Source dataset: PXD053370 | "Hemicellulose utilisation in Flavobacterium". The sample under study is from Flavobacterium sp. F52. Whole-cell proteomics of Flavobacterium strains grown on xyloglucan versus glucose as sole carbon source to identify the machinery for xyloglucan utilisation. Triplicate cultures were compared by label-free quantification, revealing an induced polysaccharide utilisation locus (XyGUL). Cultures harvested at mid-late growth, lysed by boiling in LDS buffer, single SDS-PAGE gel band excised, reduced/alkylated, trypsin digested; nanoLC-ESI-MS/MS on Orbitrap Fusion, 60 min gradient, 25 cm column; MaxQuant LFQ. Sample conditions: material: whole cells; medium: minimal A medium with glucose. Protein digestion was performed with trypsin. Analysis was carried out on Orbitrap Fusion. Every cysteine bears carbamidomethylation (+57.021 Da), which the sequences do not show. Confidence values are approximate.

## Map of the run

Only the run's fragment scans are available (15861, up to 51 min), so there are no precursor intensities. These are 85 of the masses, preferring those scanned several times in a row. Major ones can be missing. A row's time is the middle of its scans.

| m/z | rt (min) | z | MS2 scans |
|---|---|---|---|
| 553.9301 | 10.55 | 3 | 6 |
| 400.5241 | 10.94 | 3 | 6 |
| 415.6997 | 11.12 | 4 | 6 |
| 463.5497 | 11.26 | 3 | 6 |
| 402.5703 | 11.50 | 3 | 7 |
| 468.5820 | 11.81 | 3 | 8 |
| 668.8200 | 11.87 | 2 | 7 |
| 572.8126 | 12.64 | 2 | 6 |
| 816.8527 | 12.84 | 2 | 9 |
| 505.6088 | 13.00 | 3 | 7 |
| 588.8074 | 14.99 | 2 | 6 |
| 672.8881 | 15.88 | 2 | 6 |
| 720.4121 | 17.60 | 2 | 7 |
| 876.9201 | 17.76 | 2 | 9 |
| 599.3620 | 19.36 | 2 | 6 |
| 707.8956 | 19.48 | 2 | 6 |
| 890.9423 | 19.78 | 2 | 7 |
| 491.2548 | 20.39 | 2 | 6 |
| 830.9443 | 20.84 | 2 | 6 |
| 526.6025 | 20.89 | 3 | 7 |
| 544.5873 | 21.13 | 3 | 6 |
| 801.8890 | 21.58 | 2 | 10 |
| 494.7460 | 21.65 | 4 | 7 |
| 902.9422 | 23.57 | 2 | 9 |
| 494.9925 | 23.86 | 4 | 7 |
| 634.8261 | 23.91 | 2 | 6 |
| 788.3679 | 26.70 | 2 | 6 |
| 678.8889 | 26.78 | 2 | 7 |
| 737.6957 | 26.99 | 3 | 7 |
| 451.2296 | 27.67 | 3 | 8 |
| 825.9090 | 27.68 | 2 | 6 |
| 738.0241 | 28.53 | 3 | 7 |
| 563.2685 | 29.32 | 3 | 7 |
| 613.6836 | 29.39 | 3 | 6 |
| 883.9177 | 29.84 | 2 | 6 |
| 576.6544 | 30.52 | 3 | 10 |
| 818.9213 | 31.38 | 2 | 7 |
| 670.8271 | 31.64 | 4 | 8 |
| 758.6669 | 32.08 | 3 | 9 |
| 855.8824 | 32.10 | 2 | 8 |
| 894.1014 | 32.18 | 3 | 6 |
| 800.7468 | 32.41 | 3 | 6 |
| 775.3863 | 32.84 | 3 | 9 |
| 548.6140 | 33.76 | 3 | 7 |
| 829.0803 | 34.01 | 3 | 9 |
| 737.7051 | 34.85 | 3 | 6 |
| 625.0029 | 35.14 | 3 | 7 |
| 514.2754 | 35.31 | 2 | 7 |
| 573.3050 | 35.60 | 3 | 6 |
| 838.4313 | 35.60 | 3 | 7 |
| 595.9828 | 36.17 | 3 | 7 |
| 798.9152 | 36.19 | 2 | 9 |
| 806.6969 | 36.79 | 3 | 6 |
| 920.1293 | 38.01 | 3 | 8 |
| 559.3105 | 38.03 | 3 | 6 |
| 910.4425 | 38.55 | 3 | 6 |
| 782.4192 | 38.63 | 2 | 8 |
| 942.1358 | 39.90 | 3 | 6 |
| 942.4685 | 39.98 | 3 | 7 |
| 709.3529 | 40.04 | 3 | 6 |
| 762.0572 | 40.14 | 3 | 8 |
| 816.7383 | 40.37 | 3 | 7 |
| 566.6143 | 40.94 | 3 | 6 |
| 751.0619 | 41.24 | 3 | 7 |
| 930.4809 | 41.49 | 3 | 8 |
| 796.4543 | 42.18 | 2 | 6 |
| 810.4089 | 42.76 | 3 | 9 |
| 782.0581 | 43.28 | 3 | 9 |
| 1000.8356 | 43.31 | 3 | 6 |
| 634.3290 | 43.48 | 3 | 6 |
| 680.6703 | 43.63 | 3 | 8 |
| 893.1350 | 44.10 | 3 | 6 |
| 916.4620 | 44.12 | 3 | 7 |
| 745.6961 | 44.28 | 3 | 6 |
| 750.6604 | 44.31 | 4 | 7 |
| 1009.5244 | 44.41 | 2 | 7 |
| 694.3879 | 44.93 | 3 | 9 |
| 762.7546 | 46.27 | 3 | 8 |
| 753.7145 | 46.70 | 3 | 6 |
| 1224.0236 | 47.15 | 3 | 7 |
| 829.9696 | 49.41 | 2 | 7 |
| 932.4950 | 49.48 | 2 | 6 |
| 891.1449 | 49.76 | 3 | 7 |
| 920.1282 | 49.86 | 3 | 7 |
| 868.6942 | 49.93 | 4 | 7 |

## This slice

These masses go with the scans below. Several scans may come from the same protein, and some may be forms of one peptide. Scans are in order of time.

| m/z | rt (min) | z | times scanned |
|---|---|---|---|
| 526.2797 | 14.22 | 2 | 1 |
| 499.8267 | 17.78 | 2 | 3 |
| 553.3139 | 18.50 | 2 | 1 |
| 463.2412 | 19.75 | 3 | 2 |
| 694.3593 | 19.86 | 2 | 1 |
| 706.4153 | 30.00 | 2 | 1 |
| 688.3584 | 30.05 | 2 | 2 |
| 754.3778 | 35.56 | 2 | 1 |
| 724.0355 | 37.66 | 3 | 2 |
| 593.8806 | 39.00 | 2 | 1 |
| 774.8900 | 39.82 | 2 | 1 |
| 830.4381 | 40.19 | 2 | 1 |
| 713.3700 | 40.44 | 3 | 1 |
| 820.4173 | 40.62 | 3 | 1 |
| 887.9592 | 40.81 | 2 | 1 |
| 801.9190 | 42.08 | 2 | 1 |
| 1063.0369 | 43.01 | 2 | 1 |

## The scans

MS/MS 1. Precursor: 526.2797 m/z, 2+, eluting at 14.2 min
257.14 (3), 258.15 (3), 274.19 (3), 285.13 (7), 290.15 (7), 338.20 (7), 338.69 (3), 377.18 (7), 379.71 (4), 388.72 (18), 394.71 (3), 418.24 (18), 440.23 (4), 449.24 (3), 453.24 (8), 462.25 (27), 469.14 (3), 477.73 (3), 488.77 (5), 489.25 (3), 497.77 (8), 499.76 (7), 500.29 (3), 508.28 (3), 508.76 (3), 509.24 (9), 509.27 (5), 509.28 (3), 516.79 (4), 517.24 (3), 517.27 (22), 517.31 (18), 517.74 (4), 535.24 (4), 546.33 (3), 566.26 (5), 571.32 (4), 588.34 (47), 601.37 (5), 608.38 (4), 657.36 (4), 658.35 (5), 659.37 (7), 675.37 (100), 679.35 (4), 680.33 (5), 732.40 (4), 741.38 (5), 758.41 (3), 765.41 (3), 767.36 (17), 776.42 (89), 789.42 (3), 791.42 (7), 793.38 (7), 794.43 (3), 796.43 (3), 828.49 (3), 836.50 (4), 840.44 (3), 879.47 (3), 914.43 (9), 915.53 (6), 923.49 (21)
Annotated peaks: int. SAV 258.15, y2 290.15, y6^2 338.20, b4 377.18, y7-H2O^2 379.71, y7^2 388.72, y3 418.24, y8-H2O^2 453.24, y8^2 462.25, y9-H2O^2 488.77, y9-NH3^2 489.25, y9^2 497.77, y4-NH3 500.29, b6-H2O 517.24, parent-H2O^2 517.27, y4 517.31, y5-NH3 571.32, y5 588.34, y6-H2O 657.36, y6-NH3 658.35, y6 675.37, y7-H2O 758.41, y7 776.42, y8 923.49
Assignment: GAFTSAVKDR, 99%

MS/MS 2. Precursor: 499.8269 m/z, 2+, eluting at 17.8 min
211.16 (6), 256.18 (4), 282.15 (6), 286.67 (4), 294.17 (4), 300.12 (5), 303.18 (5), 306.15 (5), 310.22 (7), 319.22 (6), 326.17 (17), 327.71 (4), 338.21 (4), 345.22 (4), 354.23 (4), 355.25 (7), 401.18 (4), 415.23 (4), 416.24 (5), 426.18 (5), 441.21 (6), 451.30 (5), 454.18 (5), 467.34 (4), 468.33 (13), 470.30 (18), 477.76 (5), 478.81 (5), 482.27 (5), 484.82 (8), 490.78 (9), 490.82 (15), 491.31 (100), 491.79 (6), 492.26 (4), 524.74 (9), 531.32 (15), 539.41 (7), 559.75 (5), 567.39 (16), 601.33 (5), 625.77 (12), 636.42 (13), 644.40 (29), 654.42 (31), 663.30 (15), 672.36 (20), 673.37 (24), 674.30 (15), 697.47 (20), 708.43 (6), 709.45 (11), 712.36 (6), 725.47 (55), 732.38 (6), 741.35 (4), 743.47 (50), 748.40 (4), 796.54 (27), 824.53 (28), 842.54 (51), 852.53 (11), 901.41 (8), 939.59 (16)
Annotated peaks: b2 256.18, b6^2 327.71, b3-NH3 338.21, y3 345.22, b7-H2O^2 354.23, b3 355.25, y4-NH3 415.23, b4-NH3 451.30, b4 468.33, parent-H2O^2 490.82, parent-NH3^2 491.31, y5 531.32, b5 567.39, b6-H2O 636.42, y6 644.40, b6 654.42, a7 697.47, b7-NH3 708.43, b7 725.47, y7 743.47, a8 796.54, b8 824.53, y8 842.54
Assignment: RVVIVSAVR, 99%

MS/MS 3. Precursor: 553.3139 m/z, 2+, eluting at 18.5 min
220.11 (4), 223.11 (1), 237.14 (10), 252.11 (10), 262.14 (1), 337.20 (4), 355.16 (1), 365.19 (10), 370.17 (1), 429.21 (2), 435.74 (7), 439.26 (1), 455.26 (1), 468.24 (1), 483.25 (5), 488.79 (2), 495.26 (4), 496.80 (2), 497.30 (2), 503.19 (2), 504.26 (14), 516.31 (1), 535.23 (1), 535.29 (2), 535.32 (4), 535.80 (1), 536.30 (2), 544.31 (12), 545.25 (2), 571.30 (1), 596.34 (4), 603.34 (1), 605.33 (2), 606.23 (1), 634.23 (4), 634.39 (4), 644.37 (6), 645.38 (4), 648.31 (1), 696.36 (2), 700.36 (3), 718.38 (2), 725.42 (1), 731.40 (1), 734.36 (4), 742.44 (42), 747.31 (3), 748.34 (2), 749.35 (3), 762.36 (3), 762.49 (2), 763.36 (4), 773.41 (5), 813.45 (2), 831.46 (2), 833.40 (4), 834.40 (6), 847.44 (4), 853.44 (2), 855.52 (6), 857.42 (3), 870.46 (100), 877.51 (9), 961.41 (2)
Annotated peaks: y7^2 439.26, y8^2 488.79, y4 535.32, parent-H2O^2 544.31, b5 571.30, y5 634.39, b6-H2O 700.36, b6 718.38, y6 762.49, b7-H2O 813.45, b7 831.46, y7 877.51
Assignment: EVDKVFIQK, 90%
Probable second peptide in the scan: GGHIPNTGIIK, 2+, precursor 553.82. Ions: b3 252.11, b4 365.19, b8 734.36, y7 742.44, b9 847.44, y8 855.52

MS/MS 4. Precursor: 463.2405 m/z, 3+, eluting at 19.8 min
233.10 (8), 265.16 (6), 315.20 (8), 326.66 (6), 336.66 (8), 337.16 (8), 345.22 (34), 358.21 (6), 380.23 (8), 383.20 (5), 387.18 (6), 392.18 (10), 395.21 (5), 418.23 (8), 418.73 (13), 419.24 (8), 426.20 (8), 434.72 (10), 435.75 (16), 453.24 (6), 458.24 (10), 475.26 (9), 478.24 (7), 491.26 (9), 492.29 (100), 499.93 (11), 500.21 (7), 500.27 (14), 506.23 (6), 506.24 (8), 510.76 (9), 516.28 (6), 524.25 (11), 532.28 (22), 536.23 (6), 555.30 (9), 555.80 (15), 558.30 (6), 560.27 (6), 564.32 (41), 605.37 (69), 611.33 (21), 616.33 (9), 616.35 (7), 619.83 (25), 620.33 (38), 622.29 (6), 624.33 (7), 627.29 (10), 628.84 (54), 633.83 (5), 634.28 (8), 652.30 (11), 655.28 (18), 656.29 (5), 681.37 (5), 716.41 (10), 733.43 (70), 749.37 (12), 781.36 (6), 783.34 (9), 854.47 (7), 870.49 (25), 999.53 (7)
Annotated peaks: a2 233.10, y3 345.22, int. EKE 387.18, b6^2 392.18, y7^2 435.75, y4-NH3 475.26, y8-H2O^2 491.26, y4 492.29, b4-H2O 500.21, y8^2 500.27, y9-NH3^2 555.80, y9^2 564.32, y5 605.37, y10-H2O^2 619.83, y10-NH3^2 620.33, a5 627.29, y10^2 628.84, b5 655.28, y6-NH3 716.41, y6 733.43, b6 783.34, y7 870.49, y8 999.53
Assignment: MEKEHQIFGIR, 99%

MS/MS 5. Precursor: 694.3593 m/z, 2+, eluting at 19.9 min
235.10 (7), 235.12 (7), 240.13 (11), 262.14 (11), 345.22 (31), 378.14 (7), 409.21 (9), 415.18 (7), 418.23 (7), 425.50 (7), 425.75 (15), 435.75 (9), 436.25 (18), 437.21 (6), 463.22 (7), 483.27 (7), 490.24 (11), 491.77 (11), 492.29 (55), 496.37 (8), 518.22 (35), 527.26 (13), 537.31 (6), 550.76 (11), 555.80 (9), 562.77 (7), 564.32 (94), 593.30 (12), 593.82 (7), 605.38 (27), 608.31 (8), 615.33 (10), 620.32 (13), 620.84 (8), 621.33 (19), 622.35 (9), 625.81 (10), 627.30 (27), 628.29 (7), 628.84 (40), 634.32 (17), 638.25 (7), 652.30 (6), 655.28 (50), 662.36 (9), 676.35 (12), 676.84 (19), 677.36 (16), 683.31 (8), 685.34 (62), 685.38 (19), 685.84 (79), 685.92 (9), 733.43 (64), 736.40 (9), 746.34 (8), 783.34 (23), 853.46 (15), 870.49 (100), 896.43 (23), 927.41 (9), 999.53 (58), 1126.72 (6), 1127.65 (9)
The same neutral mass as scan 4, in a different charge state and at about the same time. Shared peaks include that scan's y4, y5, y6, y7, y7^2, y8, y9^2 and y10^2.
Annotated peaks: y3 345.22, y7^2 435.75, y8-NH3^2 491.77, y4 492.29, b4 518.22, b9^2 550.76, y9-NH3^2 555.80, y9^2 564.32, y5 605.38, y10-NH3^2 620.32, y10^2 628.84, b5 655.28, parent-H2O^2 685.34, parent-NH3^2 685.84, y6 733.43, b6 783.34, y7-NH3 853.46, y7 870.49, b7 896.43, y8 999.53
Assignment: MEKEHQIFGIR, 99%

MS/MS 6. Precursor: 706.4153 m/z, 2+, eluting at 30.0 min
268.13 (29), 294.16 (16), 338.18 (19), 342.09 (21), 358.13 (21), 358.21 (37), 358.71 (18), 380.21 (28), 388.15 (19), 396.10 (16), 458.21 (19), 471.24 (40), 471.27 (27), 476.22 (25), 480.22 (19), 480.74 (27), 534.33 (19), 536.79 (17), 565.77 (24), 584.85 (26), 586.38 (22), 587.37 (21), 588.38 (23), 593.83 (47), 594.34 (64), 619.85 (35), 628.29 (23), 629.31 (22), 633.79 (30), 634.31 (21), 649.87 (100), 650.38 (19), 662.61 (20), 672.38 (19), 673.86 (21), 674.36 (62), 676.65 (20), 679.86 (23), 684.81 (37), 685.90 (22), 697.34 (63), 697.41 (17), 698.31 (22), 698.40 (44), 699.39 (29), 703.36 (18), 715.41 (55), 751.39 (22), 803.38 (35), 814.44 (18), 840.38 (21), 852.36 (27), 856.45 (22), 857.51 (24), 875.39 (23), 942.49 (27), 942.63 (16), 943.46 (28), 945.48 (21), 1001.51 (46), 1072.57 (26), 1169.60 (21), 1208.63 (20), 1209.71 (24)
Annotated peaks: y6^2 358.21, y8-H2O^2 471.24, y9^2 536.79, y5 586.38, y11^2 649.87, b6 697.41, y6-NH3 698.40, y6 715.41, y9 1072.57
Assignment: ILIIEDEAAIRR, 90%

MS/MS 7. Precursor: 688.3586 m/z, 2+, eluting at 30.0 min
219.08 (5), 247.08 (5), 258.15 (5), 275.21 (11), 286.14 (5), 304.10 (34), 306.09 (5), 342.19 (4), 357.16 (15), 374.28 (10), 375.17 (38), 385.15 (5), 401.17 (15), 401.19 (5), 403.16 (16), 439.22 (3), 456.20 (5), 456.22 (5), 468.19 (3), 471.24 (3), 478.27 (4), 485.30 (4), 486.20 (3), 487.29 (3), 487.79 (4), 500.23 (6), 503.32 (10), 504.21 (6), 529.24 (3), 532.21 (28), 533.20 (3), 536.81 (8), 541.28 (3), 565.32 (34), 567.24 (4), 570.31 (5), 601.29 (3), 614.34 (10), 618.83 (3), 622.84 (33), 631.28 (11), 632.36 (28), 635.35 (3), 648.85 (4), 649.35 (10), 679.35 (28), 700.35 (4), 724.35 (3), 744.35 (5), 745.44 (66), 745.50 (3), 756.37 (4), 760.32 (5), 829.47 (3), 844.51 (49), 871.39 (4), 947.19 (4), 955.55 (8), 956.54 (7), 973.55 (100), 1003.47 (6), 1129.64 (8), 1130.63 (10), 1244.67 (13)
Annotated peaks: a2 219.08, b2 247.08, y2 275.21, int. GVE 286.14, b3 304.10, y3 374.28, a4 375.17, b4-H2O 385.15, int. DGVE 401.17, b4 403.16, int. EVLE 471.24, y8-H2O^2 478.27, y4-H2O 485.30, y4 503.32, a5 504.21, b5 532.21, y9^2 536.81, y10^2 565.32, y11^2 622.84, b6 631.28, y5 632.36, parent-H2O^2 679.35, b7 744.35, y6 745.44, y7 844.51, y8-H2O 955.55, y8 973.55, y10 1129.64, y10 isotope 1130.63, y11 1244.67
Assignment: MDGVEVLEEVKK, 99%

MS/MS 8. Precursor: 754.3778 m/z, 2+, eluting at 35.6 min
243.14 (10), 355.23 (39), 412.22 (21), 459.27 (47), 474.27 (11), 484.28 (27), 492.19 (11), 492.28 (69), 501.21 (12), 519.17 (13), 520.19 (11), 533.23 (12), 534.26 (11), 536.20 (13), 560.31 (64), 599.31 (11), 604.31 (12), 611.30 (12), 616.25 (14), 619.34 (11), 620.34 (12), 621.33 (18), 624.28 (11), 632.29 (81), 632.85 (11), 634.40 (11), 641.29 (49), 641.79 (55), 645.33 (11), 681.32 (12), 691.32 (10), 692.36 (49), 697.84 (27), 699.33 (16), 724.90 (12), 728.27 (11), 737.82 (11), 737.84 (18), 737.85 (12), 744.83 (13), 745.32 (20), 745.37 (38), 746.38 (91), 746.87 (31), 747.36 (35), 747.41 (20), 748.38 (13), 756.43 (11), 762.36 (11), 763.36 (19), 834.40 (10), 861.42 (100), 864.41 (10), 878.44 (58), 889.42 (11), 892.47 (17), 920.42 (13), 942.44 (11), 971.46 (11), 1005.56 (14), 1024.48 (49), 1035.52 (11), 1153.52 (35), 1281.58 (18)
Annotated peaks: b3 355.23, y4 459.27, b4 484.28, int. LQEY 534.26, int. QEYD 536.20, y5 560.31, y10-H2O^2 632.29, y10^2 641.29, y10^2 isotope 641.79, y11^2 697.84, parent-H2O^2 745.37, y6 746.38, b6 762.36, y7 861.42, y8 1024.48, y9 1153.52, y10 1281.58
Assignment: LLQEYDWTGNIR, 99%

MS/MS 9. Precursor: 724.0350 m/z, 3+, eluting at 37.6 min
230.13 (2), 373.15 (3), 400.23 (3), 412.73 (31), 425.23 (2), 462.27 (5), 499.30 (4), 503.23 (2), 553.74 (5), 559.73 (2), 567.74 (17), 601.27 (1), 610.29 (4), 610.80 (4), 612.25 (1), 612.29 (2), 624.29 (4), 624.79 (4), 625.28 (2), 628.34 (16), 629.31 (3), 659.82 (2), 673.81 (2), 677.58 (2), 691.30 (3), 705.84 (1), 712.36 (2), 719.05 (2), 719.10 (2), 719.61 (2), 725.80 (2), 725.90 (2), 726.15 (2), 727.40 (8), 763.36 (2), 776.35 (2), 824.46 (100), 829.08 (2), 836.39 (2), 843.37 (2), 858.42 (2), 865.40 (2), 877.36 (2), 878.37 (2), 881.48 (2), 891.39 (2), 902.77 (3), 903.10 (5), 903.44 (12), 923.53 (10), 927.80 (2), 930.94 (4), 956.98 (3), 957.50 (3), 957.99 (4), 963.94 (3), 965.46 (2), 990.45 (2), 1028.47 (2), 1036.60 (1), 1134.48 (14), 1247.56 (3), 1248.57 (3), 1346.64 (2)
Annotated peaks: a2 230.13, y3 400.23, y7^2 412.73, int. EVVP 425.23, y8^2 462.27, y4 499.30, b11^2 624.29, b11^2 isotope 624.79, y5 628.34, b12^2 673.81, y6 727.40, b14-NH3^2 763.36, y7 824.46, b15^2 836.39, y8 923.53, y17^2 956.98, b11 1247.56, b12 1346.64
Assignment: AWEAGKFDNEVVPVEVPQR, 90%

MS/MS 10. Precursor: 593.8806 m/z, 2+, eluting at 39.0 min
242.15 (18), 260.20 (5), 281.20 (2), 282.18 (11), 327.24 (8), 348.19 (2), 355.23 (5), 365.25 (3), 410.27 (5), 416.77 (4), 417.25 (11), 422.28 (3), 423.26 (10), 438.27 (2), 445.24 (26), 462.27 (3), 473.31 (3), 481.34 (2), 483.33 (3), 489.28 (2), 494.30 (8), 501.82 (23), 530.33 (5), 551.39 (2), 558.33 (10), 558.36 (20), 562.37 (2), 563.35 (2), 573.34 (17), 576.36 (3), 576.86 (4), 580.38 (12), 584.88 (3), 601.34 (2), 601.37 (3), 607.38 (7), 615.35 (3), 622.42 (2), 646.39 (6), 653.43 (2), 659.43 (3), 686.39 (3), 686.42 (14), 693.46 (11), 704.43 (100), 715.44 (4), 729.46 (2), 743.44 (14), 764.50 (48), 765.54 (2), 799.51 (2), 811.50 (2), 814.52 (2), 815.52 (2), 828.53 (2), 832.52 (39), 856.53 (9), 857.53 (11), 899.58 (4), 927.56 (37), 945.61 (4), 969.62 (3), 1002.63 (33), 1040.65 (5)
Annotated peaks: b3 242.15, y2 260.20, b6-NH3^2 282.18, a4 327.24, int. LAY 348.19, b4 355.23, int. KPLA 410.27, y7^2 416.77, y3 423.26, int. PLAY 445.24, y8^2 473.31, b5 483.33, y4 494.30, y9^2 501.82, int. PLAYI 558.33, y10^2 558.36, b6-H2O 562.37, b6-NH3 563.35, b6 580.38, parent-H2O^2 584.88, y5 607.38, b7 693.46, y6 704.43, b8 764.50, y7 832.52, b9 927.56, y8 945.61, y9 1002.63, b10 1040.65
Assignment: ALGLKPLAYIK, 99%

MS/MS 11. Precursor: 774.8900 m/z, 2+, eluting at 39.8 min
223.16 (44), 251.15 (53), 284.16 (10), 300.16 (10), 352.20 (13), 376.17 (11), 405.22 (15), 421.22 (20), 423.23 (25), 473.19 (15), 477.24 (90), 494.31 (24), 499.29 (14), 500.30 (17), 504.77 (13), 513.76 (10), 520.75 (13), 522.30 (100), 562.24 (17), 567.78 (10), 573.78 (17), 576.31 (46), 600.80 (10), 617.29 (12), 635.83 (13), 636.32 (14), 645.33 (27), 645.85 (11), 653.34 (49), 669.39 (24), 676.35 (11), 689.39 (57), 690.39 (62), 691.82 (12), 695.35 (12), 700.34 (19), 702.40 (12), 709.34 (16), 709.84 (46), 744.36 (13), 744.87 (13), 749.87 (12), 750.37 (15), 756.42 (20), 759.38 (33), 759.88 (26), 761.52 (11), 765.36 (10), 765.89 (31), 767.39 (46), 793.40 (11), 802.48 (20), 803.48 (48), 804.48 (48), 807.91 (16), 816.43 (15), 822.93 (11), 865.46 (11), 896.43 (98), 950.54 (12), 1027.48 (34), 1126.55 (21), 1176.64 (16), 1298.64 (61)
Annotated peaks: a2 223.16, b2 251.15, b3 352.20, b4-H2O 405.22, b4 423.23, b5 522.30, y5 636.32, b6 653.34, parent-H2O^2 765.89, y7 896.43, y8 1027.48, y9 1126.55, y11 1298.64
Assignment: HITAVMPYFGWAR, 99%

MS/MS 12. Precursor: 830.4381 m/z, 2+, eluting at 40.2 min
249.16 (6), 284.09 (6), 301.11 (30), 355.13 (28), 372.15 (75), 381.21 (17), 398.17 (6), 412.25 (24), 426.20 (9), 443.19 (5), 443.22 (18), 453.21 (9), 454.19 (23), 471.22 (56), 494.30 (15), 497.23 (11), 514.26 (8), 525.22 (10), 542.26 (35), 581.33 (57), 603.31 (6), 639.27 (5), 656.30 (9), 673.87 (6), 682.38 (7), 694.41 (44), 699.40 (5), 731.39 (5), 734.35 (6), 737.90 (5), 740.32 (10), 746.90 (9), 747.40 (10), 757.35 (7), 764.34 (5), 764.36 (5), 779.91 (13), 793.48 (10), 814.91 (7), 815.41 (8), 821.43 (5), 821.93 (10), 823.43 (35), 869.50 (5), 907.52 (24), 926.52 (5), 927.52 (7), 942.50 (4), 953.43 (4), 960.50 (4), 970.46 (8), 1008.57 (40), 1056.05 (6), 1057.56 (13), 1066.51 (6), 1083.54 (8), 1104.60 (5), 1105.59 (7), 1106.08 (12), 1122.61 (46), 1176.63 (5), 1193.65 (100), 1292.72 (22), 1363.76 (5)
Annotated peaks: y4 412.25, y5-NH3 494.30, b6 603.31, y7-NH3 682.38, y7 699.40, y15^2 731.39, b7 734.35, y16^2 779.91, parent-H2O^2 821.43, parent-NH3^2 821.93, y9 869.50, y10 926.52, y11 1057.56
Assignment: TPIGSFMGGLSTVPAPK, 90%

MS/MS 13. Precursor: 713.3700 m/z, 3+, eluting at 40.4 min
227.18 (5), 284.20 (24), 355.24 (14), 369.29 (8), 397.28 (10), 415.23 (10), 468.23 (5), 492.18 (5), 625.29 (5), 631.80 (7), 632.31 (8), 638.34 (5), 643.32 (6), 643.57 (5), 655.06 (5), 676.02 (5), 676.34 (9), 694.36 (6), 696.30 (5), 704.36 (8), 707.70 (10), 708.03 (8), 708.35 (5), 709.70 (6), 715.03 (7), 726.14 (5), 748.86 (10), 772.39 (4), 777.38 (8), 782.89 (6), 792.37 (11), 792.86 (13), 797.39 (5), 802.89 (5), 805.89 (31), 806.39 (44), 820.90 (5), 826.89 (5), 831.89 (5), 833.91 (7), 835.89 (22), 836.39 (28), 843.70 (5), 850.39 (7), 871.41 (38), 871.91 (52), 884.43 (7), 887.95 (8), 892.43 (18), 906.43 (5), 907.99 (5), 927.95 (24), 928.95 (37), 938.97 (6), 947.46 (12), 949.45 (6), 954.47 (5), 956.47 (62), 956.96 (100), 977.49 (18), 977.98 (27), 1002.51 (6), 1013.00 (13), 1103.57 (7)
Annotated peaks: b2 227.18, b3 284.20, a4 369.29, b4 397.28, int. LGLM 415.23, y11^2 676.34, parent-NH3^3 707.70, y13^2 777.38, y14-NH3^2 797.39, y14^2 805.89, y14^2 isotope 806.39, y15^2 871.41, y15^2 isotope 871.91, y16^2 927.95, y17-H2O^2 947.46, y17^2 956.47, y17^2 isotope 956.96, y8 1002.51, y18^2 1013.00, y9 1103.57
Assignment: ILGLMGMATFTEDQNQIKK, 99%

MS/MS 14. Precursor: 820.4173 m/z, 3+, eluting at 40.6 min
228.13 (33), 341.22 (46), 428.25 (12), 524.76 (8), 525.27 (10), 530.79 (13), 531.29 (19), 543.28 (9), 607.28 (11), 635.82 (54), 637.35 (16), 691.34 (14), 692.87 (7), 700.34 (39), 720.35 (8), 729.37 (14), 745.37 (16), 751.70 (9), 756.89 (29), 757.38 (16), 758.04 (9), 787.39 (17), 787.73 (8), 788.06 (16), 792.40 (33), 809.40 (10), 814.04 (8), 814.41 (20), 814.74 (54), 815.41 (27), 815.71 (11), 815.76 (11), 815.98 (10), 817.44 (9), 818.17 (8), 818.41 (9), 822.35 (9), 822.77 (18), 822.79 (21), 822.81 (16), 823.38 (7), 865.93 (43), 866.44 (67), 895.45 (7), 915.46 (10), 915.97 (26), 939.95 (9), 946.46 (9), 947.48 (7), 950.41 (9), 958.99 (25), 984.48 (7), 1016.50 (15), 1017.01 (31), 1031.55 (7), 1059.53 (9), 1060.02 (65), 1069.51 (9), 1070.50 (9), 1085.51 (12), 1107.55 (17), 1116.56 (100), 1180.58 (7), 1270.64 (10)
Annotated peaks: -
Assignment: unassigned

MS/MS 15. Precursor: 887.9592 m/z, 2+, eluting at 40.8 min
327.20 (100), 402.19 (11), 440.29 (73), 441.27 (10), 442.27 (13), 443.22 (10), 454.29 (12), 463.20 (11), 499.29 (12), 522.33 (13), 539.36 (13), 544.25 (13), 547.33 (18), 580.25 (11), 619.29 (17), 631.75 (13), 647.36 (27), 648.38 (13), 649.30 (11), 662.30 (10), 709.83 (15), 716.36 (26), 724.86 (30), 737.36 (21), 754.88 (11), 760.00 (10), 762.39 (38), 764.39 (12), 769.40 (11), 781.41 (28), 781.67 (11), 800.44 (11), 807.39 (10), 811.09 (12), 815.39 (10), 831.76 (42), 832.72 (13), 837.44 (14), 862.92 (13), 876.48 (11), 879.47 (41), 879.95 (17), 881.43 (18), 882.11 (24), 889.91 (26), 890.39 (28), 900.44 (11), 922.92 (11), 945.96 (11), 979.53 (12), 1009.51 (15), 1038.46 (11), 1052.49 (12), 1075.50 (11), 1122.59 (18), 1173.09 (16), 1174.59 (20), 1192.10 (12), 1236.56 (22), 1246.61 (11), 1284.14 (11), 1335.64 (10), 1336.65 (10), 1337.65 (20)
Annotated peaks: b3 327.20, b4 440.29, int. ILVD 441.27, b5-NH3 522.33, b5 539.36, y7 647.36, y14-NH3^2 716.36, y14^2 724.86, y8 762.39, b7 769.40, y15^2 781.41, b8 900.44, y12 1236.56, y13 1335.64, y13 isotope 1336.65
Assignment: NVILVDDMIDTGGTLAK, 99%

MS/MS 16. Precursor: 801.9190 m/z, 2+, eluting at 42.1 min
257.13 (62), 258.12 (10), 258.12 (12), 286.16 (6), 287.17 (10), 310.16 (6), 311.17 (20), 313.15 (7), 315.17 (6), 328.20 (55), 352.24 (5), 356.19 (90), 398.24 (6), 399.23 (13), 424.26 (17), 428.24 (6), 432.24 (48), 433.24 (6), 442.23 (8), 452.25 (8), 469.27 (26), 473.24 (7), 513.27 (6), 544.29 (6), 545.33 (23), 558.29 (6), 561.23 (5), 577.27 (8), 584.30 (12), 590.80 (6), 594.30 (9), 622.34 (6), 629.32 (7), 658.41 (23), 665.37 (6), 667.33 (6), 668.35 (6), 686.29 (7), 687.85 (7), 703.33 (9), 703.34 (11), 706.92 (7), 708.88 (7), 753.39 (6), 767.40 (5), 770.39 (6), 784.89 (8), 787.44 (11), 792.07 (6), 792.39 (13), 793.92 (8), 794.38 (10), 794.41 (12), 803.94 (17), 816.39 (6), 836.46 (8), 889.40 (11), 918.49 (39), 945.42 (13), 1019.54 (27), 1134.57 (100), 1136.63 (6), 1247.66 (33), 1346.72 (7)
Annotated peaks: b3 257.13, a4 328.20, b4 356.19, int. ANVI 398.24, y4 432.24, b5-NH3 452.25, b5 469.27, y5 545.33, b6 584.30, y6 658.41, b7-H2O 667.33, y7 787.44, b8 816.39, y8 918.49, b9 945.42, y9 1019.54, y10 1134.57, y11 1247.66, y12 1346.72
Assignment: AANVIDTMELIGEVK, 99%

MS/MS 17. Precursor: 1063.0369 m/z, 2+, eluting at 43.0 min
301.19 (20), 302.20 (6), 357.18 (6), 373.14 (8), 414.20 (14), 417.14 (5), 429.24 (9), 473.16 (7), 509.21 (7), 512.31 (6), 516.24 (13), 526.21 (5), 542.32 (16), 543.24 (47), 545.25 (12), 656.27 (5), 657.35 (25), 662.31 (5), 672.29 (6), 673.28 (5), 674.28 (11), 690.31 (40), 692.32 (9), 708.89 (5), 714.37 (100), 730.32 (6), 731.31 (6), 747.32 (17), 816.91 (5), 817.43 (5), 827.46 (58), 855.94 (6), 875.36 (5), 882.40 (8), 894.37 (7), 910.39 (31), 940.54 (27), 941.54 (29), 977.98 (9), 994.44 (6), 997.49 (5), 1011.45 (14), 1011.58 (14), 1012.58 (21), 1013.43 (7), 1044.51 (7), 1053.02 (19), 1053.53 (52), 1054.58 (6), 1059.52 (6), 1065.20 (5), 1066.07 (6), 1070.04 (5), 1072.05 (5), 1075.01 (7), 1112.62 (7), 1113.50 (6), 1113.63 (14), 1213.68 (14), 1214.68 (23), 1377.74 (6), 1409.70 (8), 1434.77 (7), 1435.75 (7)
Annotated peaks: -
Assignment: unknown
Several fragments fit a peptide of similar m/z: GLNEEFGYTTAILGDLQGPK, 2+, precursor 1062.03. Ions: y3 301.19, b4 414.20, y4 429.24, b5 543.24, y6 657.35, b6 690.31, y7 714.37, y8 827.46, y9 940.54, y10 1011.58, y12 1213.68, b13 1409.70

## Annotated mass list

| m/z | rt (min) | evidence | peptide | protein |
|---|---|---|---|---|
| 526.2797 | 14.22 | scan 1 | GAFTSAVKDR | DNA-binding transcriptional response regulator, NtrC family, contains REC, AAA-type ATPase, and a Fis-type DNA-binding domains (A0AAC9GIK6) |
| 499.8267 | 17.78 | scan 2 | RVVIVSAVR | acetyl-CoA C-acetyltransferase (A0ABY0LSV9) |
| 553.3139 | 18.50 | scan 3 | EVDKVFIQK | 23S rRNA (Guanosine2251-2'-O)-methyltransferase (A0ABY0M3J7) |
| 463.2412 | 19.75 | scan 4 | MEKEHQIFGIR | 23S rRNA (Guanosine2251-2'-O)-methyltransferase (A0ABY0M3J7) |
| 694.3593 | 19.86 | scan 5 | MEKEHQIFGIR | 23S rRNA (Guanosine2251-2'-O)-methyltransferase (A0ABY0M3J7) |
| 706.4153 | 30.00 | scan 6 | ILIIEDEAAIRR | a variant or close relative of DNA-binding transcriptional response regulator, NtrC family, contains REC, AAA-type ATPase, and a Fis-type DNA-binding domains (A0AAC9GIK6) |
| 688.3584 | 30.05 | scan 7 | MDGVEVLEEVKK | DNA-binding transcriptional response regulator, NtrC family, contains REC, AAA-type ATPase, and a Fis-type DNA-binding domains (A0AAC9GIK6) |
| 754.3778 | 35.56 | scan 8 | LLQEYDWTGNIR | DNA-binding transcriptional response regulator, NtrC family, contains REC, AAA-type ATPase, and a Fis-type DNA-binding domains (A0AAC9GIK6) |
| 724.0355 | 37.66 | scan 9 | AWEAGKFDNEVVPVEVPQR | a variant or close relative of acetyl-CoA C-acetyltransferase (A0ABY0LSV9) |
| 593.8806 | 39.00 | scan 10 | ALGLKPLAYIK | acetyl-CoA C-acetyltransferase (A0ABY0LSV9) |
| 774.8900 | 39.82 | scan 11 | HITAVMPYFGWAR | prs |
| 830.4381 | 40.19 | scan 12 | TPIGSFMGGLSTVPAPK | acetyl-CoA C-acetyltransferase (A0ABY0LSV9) |
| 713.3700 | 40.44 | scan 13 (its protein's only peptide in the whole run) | ILGLMGMATFTEDQNQIKK | Pyridoxal phosphate homeostasis protein (A0A444VSM6) (rests on one peptide) |
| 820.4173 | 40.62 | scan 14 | not assigned | - |
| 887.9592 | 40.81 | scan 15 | NVILVDDMIDTGGTLAK | prs |
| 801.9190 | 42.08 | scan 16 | AANVIDTMELIGEVK | prs |
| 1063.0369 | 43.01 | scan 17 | not assigned | - |

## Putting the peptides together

- Scans 1, 6, 7 and 8: 4 peptides of DNA-binding transcriptional response regulator, NtrC family, contains REC, AAA-type ATPase, and a Fis-type DNA-binding domains (zraR_2, A0AAC9GIK6, Flavobacterium anhuiense) or of its close relatives.
- Scans 2, 9, 10 and 12: 4 peptides of acetyl-CoA C-acetyltransferase (SAMN02927916_2615, A0ABY0LSV9, Flavobacterium anhuiense) or of its close relatives.
- Scans 3, 4 and 5: 2 peptides of 23S rRNA (Guanosine2251-2'-O)-methyltransferase (SAMN02927916_3561, A0ABY0M3J7, Flavobacterium anhuiense). These scans cover residues 1-11 and 22-30 of its 244 residues.
- Scans 11, 15 and 16: 3 peptides of ribose-phosphate diphosphokinase (prs, A0A1G5BPX1, Flavobacterium anhuiense). These scans cover residues 87-99, 199-213 and 216-232 of its 313 residues.